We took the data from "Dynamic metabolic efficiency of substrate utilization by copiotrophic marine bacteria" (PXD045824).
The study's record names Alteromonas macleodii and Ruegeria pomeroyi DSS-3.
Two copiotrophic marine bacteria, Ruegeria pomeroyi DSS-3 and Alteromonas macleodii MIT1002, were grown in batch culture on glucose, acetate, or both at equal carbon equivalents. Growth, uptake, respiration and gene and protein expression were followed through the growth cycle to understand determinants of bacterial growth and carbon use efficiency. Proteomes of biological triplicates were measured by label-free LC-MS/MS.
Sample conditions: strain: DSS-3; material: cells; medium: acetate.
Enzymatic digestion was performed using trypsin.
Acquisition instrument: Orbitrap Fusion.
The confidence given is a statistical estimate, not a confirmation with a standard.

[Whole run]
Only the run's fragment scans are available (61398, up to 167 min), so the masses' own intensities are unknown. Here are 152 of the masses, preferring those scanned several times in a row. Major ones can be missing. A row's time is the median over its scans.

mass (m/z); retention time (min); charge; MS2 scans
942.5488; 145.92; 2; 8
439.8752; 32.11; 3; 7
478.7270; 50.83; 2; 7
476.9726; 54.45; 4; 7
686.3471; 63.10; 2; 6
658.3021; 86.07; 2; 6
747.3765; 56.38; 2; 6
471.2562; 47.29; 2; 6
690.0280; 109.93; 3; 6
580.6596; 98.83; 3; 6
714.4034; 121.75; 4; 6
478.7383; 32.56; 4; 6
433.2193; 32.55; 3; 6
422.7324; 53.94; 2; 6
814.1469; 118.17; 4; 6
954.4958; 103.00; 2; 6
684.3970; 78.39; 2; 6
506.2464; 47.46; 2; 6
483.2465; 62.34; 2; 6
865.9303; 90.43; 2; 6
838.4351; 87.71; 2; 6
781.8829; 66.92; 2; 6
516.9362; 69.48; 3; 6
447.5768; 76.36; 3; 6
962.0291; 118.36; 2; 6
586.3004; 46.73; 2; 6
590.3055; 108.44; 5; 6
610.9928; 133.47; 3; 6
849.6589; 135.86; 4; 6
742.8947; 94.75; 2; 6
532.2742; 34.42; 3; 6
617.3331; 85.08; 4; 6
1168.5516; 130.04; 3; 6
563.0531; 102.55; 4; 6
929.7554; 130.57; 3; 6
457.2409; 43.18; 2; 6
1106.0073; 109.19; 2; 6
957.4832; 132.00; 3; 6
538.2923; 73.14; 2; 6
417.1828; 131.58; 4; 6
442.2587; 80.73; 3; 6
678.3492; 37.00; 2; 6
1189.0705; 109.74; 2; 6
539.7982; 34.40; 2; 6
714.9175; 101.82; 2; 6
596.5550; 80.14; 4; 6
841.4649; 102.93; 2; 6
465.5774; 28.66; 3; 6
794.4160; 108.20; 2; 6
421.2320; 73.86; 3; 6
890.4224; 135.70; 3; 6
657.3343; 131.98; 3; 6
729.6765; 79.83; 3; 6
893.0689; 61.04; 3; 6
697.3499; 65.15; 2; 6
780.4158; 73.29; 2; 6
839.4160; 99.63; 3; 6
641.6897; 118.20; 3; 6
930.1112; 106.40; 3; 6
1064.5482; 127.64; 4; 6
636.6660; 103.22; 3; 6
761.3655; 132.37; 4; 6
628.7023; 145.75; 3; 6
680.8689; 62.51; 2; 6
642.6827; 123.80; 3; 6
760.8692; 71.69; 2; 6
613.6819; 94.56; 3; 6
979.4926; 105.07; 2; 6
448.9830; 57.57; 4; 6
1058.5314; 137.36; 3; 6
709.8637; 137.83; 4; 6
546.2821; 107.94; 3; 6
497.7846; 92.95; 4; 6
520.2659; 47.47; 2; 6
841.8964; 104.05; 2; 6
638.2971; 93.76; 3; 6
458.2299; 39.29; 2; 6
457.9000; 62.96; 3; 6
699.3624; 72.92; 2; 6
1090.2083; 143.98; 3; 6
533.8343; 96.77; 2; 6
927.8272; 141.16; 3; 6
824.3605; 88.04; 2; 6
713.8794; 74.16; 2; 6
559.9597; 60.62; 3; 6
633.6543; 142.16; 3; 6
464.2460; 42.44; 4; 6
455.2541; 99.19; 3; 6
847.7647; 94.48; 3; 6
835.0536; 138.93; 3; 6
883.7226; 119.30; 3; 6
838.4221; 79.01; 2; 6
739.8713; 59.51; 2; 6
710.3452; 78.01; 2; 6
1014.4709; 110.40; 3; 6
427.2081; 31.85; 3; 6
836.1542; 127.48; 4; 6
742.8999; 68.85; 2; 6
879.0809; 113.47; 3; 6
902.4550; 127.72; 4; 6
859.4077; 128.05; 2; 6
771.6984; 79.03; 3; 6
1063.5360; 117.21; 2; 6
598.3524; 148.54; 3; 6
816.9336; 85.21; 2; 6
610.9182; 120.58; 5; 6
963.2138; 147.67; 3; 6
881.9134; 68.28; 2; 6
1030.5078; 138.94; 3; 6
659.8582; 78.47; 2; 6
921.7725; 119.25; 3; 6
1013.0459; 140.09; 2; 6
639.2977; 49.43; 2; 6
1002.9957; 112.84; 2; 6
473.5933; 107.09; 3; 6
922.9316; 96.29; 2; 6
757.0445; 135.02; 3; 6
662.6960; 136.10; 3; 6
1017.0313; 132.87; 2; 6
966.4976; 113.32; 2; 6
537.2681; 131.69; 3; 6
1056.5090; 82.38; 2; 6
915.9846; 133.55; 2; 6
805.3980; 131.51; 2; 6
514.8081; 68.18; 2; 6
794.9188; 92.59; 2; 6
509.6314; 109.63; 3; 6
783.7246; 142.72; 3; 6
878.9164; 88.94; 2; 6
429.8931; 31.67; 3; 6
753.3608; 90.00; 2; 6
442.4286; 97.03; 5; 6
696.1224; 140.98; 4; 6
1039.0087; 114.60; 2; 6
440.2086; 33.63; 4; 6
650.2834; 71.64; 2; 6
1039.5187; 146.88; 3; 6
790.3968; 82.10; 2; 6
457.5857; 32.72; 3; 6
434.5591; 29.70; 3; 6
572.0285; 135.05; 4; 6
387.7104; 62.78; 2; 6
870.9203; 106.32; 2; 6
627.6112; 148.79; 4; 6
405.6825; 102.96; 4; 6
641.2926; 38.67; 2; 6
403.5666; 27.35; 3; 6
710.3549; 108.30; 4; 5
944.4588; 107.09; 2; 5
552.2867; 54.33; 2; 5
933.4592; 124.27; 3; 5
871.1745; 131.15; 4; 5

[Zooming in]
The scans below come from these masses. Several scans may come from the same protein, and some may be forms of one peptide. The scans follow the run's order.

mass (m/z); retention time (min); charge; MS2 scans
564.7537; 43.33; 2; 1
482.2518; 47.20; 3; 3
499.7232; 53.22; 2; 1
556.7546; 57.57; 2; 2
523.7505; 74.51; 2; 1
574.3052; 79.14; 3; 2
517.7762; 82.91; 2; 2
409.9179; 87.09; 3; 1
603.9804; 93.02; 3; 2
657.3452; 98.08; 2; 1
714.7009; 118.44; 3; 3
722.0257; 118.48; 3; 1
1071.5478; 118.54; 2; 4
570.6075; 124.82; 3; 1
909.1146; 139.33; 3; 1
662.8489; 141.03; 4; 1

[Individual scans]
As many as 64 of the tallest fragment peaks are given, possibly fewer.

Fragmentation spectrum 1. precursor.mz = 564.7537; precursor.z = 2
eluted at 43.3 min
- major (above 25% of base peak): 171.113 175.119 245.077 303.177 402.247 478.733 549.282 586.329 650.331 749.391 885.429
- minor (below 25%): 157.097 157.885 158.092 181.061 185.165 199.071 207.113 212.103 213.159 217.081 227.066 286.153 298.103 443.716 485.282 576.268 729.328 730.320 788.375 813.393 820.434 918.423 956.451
Best match: EDAYTM[Oxidation]VQR
Probability correct: 99%
Protein: Adenylosuccinate lyase (purB, Q5LR27)
Peak labels:
* 586.329 = y5-CH4SO
* 175.119 = y1
* 650.331 = y5
* 303.177 = y2
* 245.077 = b2
* 549.282 = y4
* 402.247 = y3
* 749.391 = y6-CH4SO
* 227.066 = b2-H2O
* 820.434 = y7-CH4SO
* 813.393 = y6
* 217.081 = a2
* 298.103 = b3-H2O
* 485.282 = y4-CH4SO
* 286.153 = y2-NH3
* 158.092 = y1-NH3

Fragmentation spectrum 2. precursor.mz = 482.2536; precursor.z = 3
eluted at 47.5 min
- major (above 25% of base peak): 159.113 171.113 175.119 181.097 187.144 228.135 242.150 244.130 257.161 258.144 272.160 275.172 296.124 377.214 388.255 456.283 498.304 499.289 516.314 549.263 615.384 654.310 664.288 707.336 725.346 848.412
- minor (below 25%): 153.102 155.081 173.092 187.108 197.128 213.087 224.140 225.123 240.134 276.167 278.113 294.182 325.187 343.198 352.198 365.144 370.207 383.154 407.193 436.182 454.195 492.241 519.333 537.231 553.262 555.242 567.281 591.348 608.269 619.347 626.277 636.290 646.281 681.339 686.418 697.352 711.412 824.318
Best match: unidentified
Part of the spectrum fits: KDVLYC[Carbamidomethyl]DGDTTR [z=3] - y1 175.119, b2 244.130, y2 276.167, b3 343.198, y3 377.214, b4 456.283, y4 492.241, y5 549.263, b5 619.347, y6 664.288, y7 824.318

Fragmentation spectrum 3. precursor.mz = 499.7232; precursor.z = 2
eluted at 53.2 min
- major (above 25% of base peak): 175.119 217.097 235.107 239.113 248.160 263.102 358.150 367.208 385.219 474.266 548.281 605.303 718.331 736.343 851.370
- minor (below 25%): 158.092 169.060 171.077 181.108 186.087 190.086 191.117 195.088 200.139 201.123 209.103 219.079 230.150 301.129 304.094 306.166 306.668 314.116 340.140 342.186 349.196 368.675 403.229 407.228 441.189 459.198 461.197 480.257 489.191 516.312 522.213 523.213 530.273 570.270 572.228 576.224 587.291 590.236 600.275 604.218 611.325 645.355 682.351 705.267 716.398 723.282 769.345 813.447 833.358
Best match: FDMGYHTK
Probability correct: 99%
Protein: Adenylosuccinate lyase (purB, Q5LR27)
Peak labels:
* 235.107 = a2
* 736.343 = y6
* 263.102 = b2
* 605.303 = y5
* 851.370 = y7
* 385.219 = y3
* 367.208 = y3-H2O
* 239.113 = int(HT)
* 718.331 = y6-H2O
* 248.160 = y2
* 358.150 = int(GYH)
* 548.281 = y4
* 833.358 = y7-H2O
* 489.191 = int(MGYH)
* 587.291 = y5-H2O
* 301.129 = int(YH)
* 459.198 = int(GYHT)
* 368.675 = y6^2+
* 304.094 = int(DMG)
* 530.273 = y4-H2O
* 230.150 = y2-H2O

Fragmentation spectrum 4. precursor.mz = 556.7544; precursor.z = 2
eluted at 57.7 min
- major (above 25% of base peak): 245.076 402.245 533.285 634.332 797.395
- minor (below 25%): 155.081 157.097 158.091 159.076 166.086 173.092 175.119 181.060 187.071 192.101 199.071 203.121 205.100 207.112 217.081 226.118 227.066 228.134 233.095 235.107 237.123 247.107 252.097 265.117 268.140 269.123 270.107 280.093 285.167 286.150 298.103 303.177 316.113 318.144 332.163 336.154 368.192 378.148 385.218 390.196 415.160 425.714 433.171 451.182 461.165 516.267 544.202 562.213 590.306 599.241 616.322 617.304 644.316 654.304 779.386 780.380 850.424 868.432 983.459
Relative to scan 1, the neutral mass is about 16.00 Da lighter. Recurring here: scan 1's b2, y1, y2 and y3. Moved by the same mass: scan 1's y4 to 533.285, y5 to 634.332, y6 to 797.395.
Best match: EDAYTMVQR
Probability correct: 99%
Protein: Adenylosuccinate lyase (purB, Q5LR27)
Peak labels:
* 634.332 = y5
* 533.285 = y4
* 797.395 = y6
* 245.076 = b2
* 402.245 = y3
* 868.432 = y7
* 175.119 = y1
* 227.066 = b2-H2O
* 303.177 = y2
* 316.113 = b3
* 286.150 = y2-NH3
* 217.081 = a2
* 298.103 = b3-H2O
* 207.112 = int(AY-CO)
* 562.213 = b5-H2O
* 265.117 = int(YT)
* 983.459 = y8
* 233.095 = int(TM)
* 247.107 = int(YT-H2O)
* 385.218 = y3-NH3
* 779.386 = y6-H2O
* 237.123 = int(YT-CO)
* 390.196 = y6-H2O^2+
* 336.154 = int(AYT)
* 617.304 = y5-NH3
* 228.134 = int(VQ)
* 205.100 = int(TM-CO)
* 616.322 = y5-H2O
* 318.144 = int(AYT-H2O)
* 235.107 = int(AY)
* 461.165 = b4-H2O
* 425.714 = y7-H2O^2+
* 158.091 = y1-NH3
* 451.182 = int(DAYT)
* 332.163 = int(TMV)
* 850.424 = y7-H2O
* 159.076 = int(DA-CO)
* 187.071 = int(DA)
* 285.167 = y2-H2O

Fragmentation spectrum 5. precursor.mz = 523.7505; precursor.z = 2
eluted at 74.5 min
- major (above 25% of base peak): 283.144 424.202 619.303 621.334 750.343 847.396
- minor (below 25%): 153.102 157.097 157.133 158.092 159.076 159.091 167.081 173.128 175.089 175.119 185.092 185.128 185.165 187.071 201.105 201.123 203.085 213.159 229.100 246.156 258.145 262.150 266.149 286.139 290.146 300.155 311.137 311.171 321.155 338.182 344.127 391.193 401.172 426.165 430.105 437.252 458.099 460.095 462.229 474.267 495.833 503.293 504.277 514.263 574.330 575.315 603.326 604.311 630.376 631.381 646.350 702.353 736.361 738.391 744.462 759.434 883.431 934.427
Best match: YFDPSVYR
Probability correct: 99%
Protein: Proline iminopeptidase (pip, A0A850LM08)
Peak labels:
* 621.334 = y5
* 283.144 = a2
* 175.119 = y1
* 736.361 = y6
* 311.171 = y5^2+
* 311.137 = b2
* 604.311 = y5-NH3
* 883.431 = y7
* 158.092 = y1-NH3
* 321.155 = y2-NH3
* 426.165 = b3
* 338.182 = y2
* 603.326 = y5-H2O
* 437.252 = y3
Further peaks fit a co-eluting peptide: LSPMDLESR [z=2] - b2 201.123, y2 262.150, y3 391.193, y4 504.277, y5 619.303, y6 750.343, y7 847.396, y8 934.427

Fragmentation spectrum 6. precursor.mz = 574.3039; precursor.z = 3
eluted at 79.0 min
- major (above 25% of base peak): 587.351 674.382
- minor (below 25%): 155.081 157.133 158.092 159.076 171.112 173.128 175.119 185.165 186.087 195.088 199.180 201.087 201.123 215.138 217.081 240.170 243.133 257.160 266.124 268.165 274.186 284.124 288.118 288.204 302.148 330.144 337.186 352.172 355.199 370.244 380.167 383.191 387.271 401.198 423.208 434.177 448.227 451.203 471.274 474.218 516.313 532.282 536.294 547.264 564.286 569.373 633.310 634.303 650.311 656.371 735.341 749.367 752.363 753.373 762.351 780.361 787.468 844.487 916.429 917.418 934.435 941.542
Best match: NAGHALSEPGISAELVR
Probability correct: 99%
Protein: Proline iminopeptidase (pip, A0A850LM08)
Peak labels:
* 674.382 = y6
* 587.351 = y5
* 175.119 = y1
* 844.487 = y8
* 934.435 = b10
* 780.361 = b8
* 516.313 = y4
* 451.203 = b5
* 155.081 = int(PG)
* 564.286 = b6
* 387.271 = y3
* 471.274 = y9^2+
* 762.351 = b8-H2O
* 941.542 = y9
* 380.167 = b4
* 787.468 = y7
* 159.076 = int(SA)
* 288.118 = int(SAE)
* 158.092 = a2
* 633.310 = b7-H2O
* 352.172 = a4
* 274.186 = y2
* 257.160 = y2-NH3
* 656.371 = y6-H2O
* 536.294 = a6
* 423.208 = a5
* 916.429 = b10-H2O
* 434.177 = b5-NH3
* 266.124 = int(AGH)
* 201.123 = int(LS)
* 215.138 = int(EL-CO)
* 355.199 = int(PGIS)
* 268.165 = int(PGI)
* 547.264 = b6-NH3
* 284.124 = int(EPG)
* 217.081 = int(SE)
* 917.418 = b10-NH3
* 173.128 = int(LS-CO)
* 171.112 = int(GI)
* 195.088 = int(GH)
* 243.133 = int(EL)
* 186.087 = b2
* 370.244 = y3-NH3
* 752.363 = a8
* 201.087 = int(AE)

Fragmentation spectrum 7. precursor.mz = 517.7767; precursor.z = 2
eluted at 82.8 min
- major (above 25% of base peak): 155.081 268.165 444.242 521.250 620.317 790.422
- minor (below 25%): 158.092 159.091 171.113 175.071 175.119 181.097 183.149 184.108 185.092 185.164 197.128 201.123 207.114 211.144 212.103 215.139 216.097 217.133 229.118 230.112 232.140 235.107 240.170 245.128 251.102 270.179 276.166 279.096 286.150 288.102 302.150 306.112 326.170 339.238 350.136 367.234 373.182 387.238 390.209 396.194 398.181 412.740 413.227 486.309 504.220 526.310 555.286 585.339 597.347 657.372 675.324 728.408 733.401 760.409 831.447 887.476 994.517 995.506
Best match: FPGLVMSQR
Probability correct: 99%
Protein: Adenylosuccinate lyase (purB, Q5LR27)
Peak labels:
* 790.422 = y7
* 620.317 = y5
* 521.250 = y4
* 444.242 = y8^2+
* 155.081 = int(PG)
* 268.165 = int(PGL)
* 175.119 = y1
* 733.401 = y6
* 217.133 = a2
* 887.476 = y8
* 302.150 = b3
* 390.209 = y3
* 245.128 = b2
* 367.234 = int(PGLV)
* 373.182 = y3-NH3
* 171.113 = int(GL)
* 286.150 = y2-NH3
* 270.179 = int(GLV)
* 504.220 = y4-NH3
* 158.092 = y1-NH3
* 216.097 = int(SQ)
Further peaks fit a co-eluting peptide: GATPIDYAYAIHTR [z=3] - b3 230.112, y2 276.166, y3 413.227, y4 526.310, y5 597.347, y6 760.409, y7 831.447

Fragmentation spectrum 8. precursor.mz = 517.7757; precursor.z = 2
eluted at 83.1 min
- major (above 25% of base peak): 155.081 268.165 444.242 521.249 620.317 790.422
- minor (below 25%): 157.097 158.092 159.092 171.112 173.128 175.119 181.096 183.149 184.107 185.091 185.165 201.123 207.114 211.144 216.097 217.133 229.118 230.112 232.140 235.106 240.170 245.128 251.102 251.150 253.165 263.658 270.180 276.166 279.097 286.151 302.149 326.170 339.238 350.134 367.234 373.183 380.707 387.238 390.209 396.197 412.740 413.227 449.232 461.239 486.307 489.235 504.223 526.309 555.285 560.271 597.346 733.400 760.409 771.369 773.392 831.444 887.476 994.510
Same precursor as scan 7 and at about the same time. The peaks in common include scan 7's y1, y3, y4, y5, y6, y7, y8 and y8^2+.
Best match: FPGLVMSQR
Probability correct: 99%
Protein: Adenylosuccinate lyase (purB, Q5LR27)
Peak labels:
* 790.422 = y7
* 620.317 = y5
* 521.249 = y4
* 444.242 = y8^2+
* 155.081 = int(PG)
* 268.165 = int(PGL)
* 733.400 = y6
* 217.133 = a2
* 175.119 = y1
* 887.476 = y8
* 390.209 = y3
* 302.149 = b3
* 245.128 = b2
* 367.234 = int(PGLV)
* 373.183 = y3-NH3
* 171.112 = int(GL)
* 286.151 = y2-NH3
* 504.223 = y4-NH3
* 270.180 = int(GLV)
* 773.392 = y7-NH3
* 158.092 = y1-NH3
* 216.097 = int(SQ)
Further peaks fit a co-eluting peptide: GATPIDYAYAIHTR [z=3] - b3 230.112, y2 276.166, y3 413.227, y4 526.309, y5 597.346, y6 760.409, y7 831.444, y8 994.510

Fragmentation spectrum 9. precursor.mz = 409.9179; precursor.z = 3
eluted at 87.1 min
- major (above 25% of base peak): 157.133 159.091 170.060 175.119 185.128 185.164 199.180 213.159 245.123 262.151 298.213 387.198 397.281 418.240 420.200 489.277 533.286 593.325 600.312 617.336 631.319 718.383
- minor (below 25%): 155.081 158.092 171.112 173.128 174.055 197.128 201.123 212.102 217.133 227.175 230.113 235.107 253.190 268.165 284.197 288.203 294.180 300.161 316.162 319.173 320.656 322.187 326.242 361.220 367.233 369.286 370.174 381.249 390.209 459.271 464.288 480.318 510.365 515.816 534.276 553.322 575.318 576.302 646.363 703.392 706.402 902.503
Best match: VLLALTQAGVSR
Probability correct: 99%
Protein: Adenylosuccinate lyase (purB, Q5LR27)
Peak labels:
* 418.240 = y4
* 489.277 = y5
* 175.119 = y1
* 185.164 = a2
* 199.180 = int(LL-CO)
* 213.159 = b2
* 262.151 = y2
* 185.128 = int(LA)
* 157.133 = int(LA-CO)
* 397.281 = b4
* 600.312 = y6-NH3
* 298.213 = int(LLA)
* 245.123 = y2-NH3
* 718.383 = y7
* 617.336 = y6
* 326.242 = b3
* 227.175 = int(LL)
* 158.092 = y1-NH3
* 361.220 = y3
* 369.286 = a4
* 230.113 = int(TQ)
* 212.102 = int(TQ-H2O)
* 902.503 = y9
* 510.365 = b5
Further peaks fit a co-eluting peptide: LGILGMGR [z=2] - b2 171.112, b3 284.197, y4 420.200, y5 533.286, y7 703.392

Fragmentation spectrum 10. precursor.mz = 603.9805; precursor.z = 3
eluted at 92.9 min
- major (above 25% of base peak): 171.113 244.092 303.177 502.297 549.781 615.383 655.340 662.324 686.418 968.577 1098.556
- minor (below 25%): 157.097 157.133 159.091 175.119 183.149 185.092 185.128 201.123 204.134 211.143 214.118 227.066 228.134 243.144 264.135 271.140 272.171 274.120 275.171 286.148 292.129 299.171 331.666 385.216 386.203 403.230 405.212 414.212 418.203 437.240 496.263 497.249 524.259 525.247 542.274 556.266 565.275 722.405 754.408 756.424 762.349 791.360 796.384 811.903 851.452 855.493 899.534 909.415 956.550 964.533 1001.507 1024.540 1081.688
Best match: AVQYLHPPIEPFDQR
Probability correct: 99%
Protein: Proline iminopeptidase (pip, A0A850LM08)
Peak labels:
* 303.177 = y2
* 1098.556 = y9
* 662.324 = y5
* 549.781 = y9^2+
* 171.113 = b2
* 414.212 = int(YLH)
* 437.240 = int(PPIE)
* 175.119 = y1
* 299.171 = b3
* 331.666 = y5^2+
* 1001.507 = y8
* 811.903 = y13-NH3^2+
* 405.212 = int(QYL)
* 542.274 = int(QYLH)
* 286.148 = y2-NH3
* 565.275 = y4
* 418.203 = y3
* 791.360 = y6
Further peaks fit a co-eluting peptide: AAVQEGVVVGGGVALVQAGK [z=3] - y2 204.134, y3 275.171, y4 403.230, y5 502.297, y6 615.383, b7 655.340, y7 686.418, b8 754.408, y10 899.534, y11 956.550, b12 1024.540

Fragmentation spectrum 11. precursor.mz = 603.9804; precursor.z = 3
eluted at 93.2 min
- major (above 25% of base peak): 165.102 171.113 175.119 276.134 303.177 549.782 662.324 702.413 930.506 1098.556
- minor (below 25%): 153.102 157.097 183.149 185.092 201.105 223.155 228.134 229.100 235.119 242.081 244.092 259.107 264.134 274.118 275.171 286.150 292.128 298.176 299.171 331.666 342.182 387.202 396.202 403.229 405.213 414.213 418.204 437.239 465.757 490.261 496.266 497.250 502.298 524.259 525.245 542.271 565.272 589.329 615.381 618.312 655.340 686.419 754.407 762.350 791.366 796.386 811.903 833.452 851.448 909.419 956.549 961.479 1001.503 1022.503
The same precursor as scan 10 and at about the same time. The peaks in common include scan 10's y3, y4, y5, y5^2+, y6, y8, y9 and y9^2+.
Best match: AVQYLHPPIEPFDQR
Probability correct: 99%
Protein: Proline iminopeptidase (pip, A0A850LM08)
Peak labels:
* 303.177 = y2
* 1098.556 = y9
* 662.324 = y5
* 549.782 = y9^2+
* 175.119 = y1
* 171.113 = b2
* 1001.503 = y8
* 437.239 = int(PPIE)
* 414.213 = int(YLH)
* 811.903 = y13-NH3^2+
* 299.171 = b3
* 405.213 = int(QYL)
* 331.666 = y5^2+
* 542.271 = int(QYLH)
* 153.102 = b2-H2O
* 791.366 = y6
* 565.272 = y4
* 286.150 = y2-NH3
* 618.312 = y10^2+
* 418.204 = y3
Further peaks fit a co-eluting peptide: AAVQEGVVVGGGVALVQAGK [z=3] - y3 275.171, y4 403.229, y5 502.298, y6 615.381, b7 655.340, y7 686.419, b8 754.407, y11 956.549

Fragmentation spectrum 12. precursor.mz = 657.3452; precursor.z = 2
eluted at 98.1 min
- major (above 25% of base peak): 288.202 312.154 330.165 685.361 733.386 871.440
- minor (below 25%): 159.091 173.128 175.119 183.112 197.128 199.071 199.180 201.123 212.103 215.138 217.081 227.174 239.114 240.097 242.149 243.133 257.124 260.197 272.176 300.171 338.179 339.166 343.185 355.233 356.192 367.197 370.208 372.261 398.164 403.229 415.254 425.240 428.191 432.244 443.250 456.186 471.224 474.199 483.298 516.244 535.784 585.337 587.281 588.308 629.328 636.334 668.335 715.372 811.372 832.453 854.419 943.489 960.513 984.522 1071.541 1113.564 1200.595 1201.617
Best match: LSELWPNADLR
Probability correct: 99%
Protein: Proline iminopeptidase (pip, A0A850LM08)
Peak labels:
* 685.361 = y6
* 288.202 = y2
* 871.440 = y7
* 330.165 = b3
* 312.154 = b3-H2O
* 159.091 = Imm-W
* 183.112 = b2-H2O
* 201.123 = b2
* 984.522 = y8
* 175.119 = y1
* 217.081 = int(SE)
* 443.250 = b4
* 300.171 = int(LW)
* 173.128 = a2
* 272.176 = int(LW-CO)
* 1113.564 = y9
* 629.328 = b5
* 1200.595 = y10
* 398.164 = int(PNAD)
* 415.254 = a4
* 668.335 = y6-NH3
* 588.308 = y5
* 199.071 = int(SE-H2O)
* 516.244 = int(SELW)
* 215.138 = int(EL-CO)
* 243.133 = int(EL)
* 343.185 = y6^2+
* 212.103 = int(PN)
* 425.240 = b4-H2O
* 854.419 = y7-NH3
* 403.229 = y3
Further peaks fit a co-eluting peptide: LLQQVPGFGDIK [z=2] - b2 227.174, y2 260.197, b3 355.233, y4 432.244, y6 636.334, y7 733.386, y8 832.453, y9 960.513

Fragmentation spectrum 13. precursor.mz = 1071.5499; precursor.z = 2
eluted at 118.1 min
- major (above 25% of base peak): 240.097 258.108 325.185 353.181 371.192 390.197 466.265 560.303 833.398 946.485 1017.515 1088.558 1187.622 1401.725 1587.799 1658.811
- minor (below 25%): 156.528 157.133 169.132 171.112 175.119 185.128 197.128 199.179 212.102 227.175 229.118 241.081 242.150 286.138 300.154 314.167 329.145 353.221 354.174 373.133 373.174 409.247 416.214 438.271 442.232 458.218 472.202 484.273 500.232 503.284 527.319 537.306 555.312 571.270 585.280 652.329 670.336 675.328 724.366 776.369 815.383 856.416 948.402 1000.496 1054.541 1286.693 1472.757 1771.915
Best match: EQLLADADVVAALGTDGINEK
Probability correct: 99%
Protein: Adenylosuccinate lyase (purB, Q5LR27)
Peak labels:
* 353.181 = b3-H2O
* 258.108 = b2
* 833.398 = y8
* 1088.558 = y11
* 371.192 = b3
* 1187.622 = y12
* 560.303 = y5
* 1017.515 = y10
* 240.097 = b2-H2O
* 946.485 = y9
* 1658.811 = y17
* 466.265 = b4-H2O
* 1587.799 = y16
* 390.197 = y3
* 1401.725 = y14
* 1286.693 = y13
* 675.328 = y6
* 1472.757 = y15
* 484.273 = b4
* 537.306 = b5-H2O
* 1771.915 = y18
* 776.369 = y7
* 555.312 = b5
* 242.150 = int(QL)
* 227.175 = int(LL)
* 652.329 = b6-H2O
* 815.383 = y8-H2O
* 300.154 = int(LAD)
* 1054.541 = b10
* 373.133 = int(ADAD)
* 503.284 = y4
* 1000.496 = y10-NH3
* 527.319 = a5
* 185.128 = int(LA)
* 241.081 = b2-NH3
* 670.336 = b6
* 157.133 = int(LA-CO)
* 373.174 = y3-NH3
* 199.179 = int(LL-CO)
* 286.138 = int(ADV)
* 171.112 = int(VA)

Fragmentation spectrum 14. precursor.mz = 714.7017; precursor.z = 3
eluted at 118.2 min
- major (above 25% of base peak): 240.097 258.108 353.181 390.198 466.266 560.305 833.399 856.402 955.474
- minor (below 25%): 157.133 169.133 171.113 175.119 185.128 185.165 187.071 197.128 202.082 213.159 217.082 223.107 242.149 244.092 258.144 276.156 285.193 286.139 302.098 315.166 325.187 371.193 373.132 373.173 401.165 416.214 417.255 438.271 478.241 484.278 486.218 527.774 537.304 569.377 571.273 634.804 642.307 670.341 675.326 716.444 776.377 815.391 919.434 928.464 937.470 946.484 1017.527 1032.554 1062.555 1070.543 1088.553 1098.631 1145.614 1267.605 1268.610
The same neutral mass as scan 13, in a different charge state and at about the same time. Recurring here: that scan's y3, y5, y6, y7, y8, y9, y10 and y11.
Best match: EQLLADADVVAALGTDGINEK
Probability correct: 99%
Protein: Adenylosuccinate lyase (purB, Q5LR27)
Peak labels:
* 833.399 = y8
* 353.181 = b3-H2O
* 390.198 = y3
* 955.474 = b9
* 856.402 = b8
* 560.305 = y5
* 240.097 = b2-H2O
* 258.108 = b2
* 466.266 = b4-H2O
* 946.484 = y9
* 1017.527 = y10
* 776.377 = y7
* 171.113 = int(VA)
* 1088.553 = y11
* 815.391 = y8-H2O
* 371.193 = b3
* 675.326 = y6
* 537.304 = b5-H2O
* 185.128 = int(LA)
* 373.173 = y3-NH3
* 258.144 = y2-H2O
* 157.133 = int(LA-CO)
* 484.278 = b4
* 217.082 = int(TD)
* 937.470 = b9-H2O
* 242.149 = int(QL)
* 187.071 = int(AD)
* 401.165 = int(DADV)
* 302.098 = int(DAD)
* 928.464 = y9-H2O
* 244.092 = int(NE)
* 1070.543 = y11-H2O
* 286.139 = int(ADV)
* 670.341 = b6
* 373.132 = int(ADAD)
* 276.156 = y2

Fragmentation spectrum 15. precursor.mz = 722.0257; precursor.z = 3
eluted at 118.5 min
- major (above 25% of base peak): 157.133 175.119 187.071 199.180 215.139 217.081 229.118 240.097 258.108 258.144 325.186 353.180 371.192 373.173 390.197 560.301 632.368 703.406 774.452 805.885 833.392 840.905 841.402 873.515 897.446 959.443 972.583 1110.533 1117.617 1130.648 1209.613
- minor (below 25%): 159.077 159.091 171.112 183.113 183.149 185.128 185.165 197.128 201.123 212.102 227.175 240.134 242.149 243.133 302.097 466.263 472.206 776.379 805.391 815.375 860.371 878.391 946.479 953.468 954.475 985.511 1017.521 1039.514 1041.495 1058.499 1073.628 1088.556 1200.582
Against scan 13, this peptide measures about 21.97 Da heavier. The peaks in common include scan 13's b3, y3, y5, y7, y8, y9, y10 and y11.
Best match: EQLLADADVVAALGTDGINEK plus a sodium ion in place of a proton (+21.982 Da), site not determined
Probability correct: 90%
Protein: Adenylosuccinate lyase (purB, Q5LR27)
Peak labels:
* 240.097 = b2-H2O
* 833.392 = y8
* 353.180 = b3-H2O
* 841.402 = y17^2+ iso1
* 258.108 = b2
* 560.301 = y5
* 390.197 = y3
* 840.905 = y17^2+
* 371.192 = b3
* 897.446 = y18^2+
* 959.443 = b9-H2O
* 373.173 = y3-NH3
* 258.144 = y2-H2O
* 1200.582 = b12-H2O
* 805.391 = y16^2+
* 1088.556 = y11
* 815.375 = y8-H2O
* 946.479 = y9
* 860.371 = b8-H2O
* 1058.499 = b10-H2O
* 776.379 = y7
* 1017.521 = y10
* 466.263 = b4-H2O
* 242.149 = int(VAA)
* 878.391 = b8

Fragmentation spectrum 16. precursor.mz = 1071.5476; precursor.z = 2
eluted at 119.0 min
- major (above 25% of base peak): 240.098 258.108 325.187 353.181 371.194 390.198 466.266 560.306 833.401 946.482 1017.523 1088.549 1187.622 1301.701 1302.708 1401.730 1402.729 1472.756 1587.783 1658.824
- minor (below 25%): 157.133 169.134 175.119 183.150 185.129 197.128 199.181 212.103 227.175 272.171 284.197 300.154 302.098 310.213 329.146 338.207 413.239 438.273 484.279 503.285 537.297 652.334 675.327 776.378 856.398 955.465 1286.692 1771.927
The same neutral mass as scan 14, at another charge. Shared peaks include that scan's y3, y5, y6, y7, y8, y9, y10 and y11.
Best match: EQLLADADVVAALGTDGINEK
Probability correct: 99%
Protein: Adenylosuccinate lyase (purB, Q5LR27)
Peak labels:
* 353.181 = b3-H2O
* 258.108 = b2
* 371.194 = b3
* 1088.549 = y11
* 833.401 = y8
* 560.306 = y5
* 240.098 = b2-H2O
* 1658.824 = y17
* 1017.523 = y10
* 466.266 = b4-H2O
* 1587.783 = y16
* 946.482 = y9
* 1187.622 = y12
* 390.198 = y3
* 1402.729 = y14 iso1
* 1472.756 = y15
* 1401.730 = y14
* 675.327 = y6
* 856.398 = b8
* 1771.927 = y18
* 1286.692 = y13
* 776.378 = y7
* 955.465 = b9
* 503.285 = y4
* 537.297 = b5-H2O
* 484.279 = b4
* 652.334 = b6-H2O
* 300.154 = int(LAD)
* 302.098 = int(DAD)
* 413.239 = int(LLAD)
* 199.181 = int(LL-CO)
* 185.129 = int(LA)
* 227.175 = int(LL)
* 157.133 = int(LA-CO)

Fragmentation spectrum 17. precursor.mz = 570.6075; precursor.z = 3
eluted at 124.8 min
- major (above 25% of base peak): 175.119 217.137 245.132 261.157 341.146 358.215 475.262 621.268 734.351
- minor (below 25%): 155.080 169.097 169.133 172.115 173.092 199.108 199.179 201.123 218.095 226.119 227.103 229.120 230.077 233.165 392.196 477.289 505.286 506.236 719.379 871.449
Best match: MLIFPENMLDNMNK
Probability correct: 99%
Protein: Adenylosuccinate lyase (purB, Q5LR27)
Peak labels:
* 217.137 = a2
* 245.132 = b2
* 621.268 = y5
* 734.351 = y6
* 341.146 = int(PEN)
* 358.215 = b3
* 261.157 = y2
* 227.103 = int(PE)
* 506.236 = y4
* 505.286 = b4
* 201.123 = int(LD-CO)
* 392.196 = y3
* 230.077 = int(DN)
* 477.289 = a4
* 199.108 = int(PE-CO)
* 229.120 = int(LD)

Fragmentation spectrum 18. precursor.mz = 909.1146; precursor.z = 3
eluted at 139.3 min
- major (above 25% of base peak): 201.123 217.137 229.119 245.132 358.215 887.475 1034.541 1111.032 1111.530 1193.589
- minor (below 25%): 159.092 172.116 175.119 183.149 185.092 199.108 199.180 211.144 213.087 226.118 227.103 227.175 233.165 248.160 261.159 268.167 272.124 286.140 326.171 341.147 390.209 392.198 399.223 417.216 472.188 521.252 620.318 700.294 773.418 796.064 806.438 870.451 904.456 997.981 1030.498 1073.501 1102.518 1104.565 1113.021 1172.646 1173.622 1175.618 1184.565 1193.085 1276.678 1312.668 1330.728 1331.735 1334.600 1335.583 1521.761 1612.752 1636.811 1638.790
Relative to scan 17, this peptide measures about 1015.52 Da heavier. The peaks in common include scan 17's b2 and b3. Shifted by that mass: scan 17's y2 to 1276.678 (y11 here), y4 to 1521.761 (y13 here).
Best match: MLIFPENMLDNMNKFPGLVMSQR
Probability correct: 95%
Protein: Adenylosuccinate lyase (purB, Q5LR27)
Peak labels:
* 245.132 = b2
* 887.475 = y8
* 217.137 = a2
* 1111.530 = y19^2+ iso1
* 1111.032 = y19^2+
* 358.215 = b3
* 1034.541 = y9
* 1184.565 = y20^2+
* 175.119 = y1
* 341.147 = int(PEN)
* 227.103 = int(PE)
* 233.165 = int(IF-CO)
* 521.252 = y4
* 1276.678 = y11
* 390.209 = y3
* 1521.761 = y13
* 1102.518 = y19-NH3^2+
* 227.175 = int(LI)
* 700.294 = int(PENMLD)
* 620.318 = y5
* 199.180 = int(LI-CO)
* 870.451 = y8-NH3
* 997.981 = y17^2+
* 261.159 = int(IF)
* 268.167 = int(PGL)
* 199.108 = int(PE-CO)
* 472.188 = int(PENM)
Further peaks fit a co-eluting peptide: DLIPDLTHFYAQHASIMPWLETK [z=3] - b2 229.119, y2 248.160, y6 773.418, y7 904.456, y10 1175.618, y11 1312.668

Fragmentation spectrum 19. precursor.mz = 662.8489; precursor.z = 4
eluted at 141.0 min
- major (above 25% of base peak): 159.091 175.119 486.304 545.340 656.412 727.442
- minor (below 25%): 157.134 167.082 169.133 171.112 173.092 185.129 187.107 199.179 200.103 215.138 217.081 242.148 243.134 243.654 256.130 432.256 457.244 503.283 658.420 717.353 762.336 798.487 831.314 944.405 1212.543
Best match: no peptide assigned

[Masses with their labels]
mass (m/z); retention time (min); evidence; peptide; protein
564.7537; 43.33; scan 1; EDAYTM[Oxidation]VQR; purB
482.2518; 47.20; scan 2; unknown; -
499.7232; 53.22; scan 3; FDMGYHTK; purB
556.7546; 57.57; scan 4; EDAYTMVQR; purB
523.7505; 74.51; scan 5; YFDPSVYR; pip
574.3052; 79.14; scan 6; NAGHALSEPGISAELVR; pip
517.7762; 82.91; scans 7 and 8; FPGLVMSQR; purB
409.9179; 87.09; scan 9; VLLALTQAGVSR; purB
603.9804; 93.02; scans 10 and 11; AVQYLHPPIEPFDQR; pip
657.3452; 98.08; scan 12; LSELWPNADLR; pip
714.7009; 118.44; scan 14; EQLLADADVVAALGTDGINEK; purB
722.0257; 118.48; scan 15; EQLLADADVVAALGTDGINEK plus a sodium ion in place of a proton (+21.982 Da), site not determined; purB
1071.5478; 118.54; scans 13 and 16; EQLLADADVVAALGTDGINEK; purB
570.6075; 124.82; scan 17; MLIFPENMLDNMNK; purB
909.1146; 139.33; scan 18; MLIFPENMLDNMNKFPGLVMSQR; purB
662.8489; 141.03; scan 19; unknown; -

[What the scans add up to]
- Scans 1, 3, 4, 7, 8, 9, 13, 14, 15, 16, 17 and 18: 7 peptides of Adenylosuccinate lyase (purB, Q5LR27). These scans cover residues 337-380 and 394-422 of its 434 residues.
- Scans 5, 6, 10, 11 and 12: 4 peptides of Proline iminopeptidase (pip, A0A850LM08). These scans cover residues 10-24, 65-72, 285-295 and 299-315 of its 326 residues.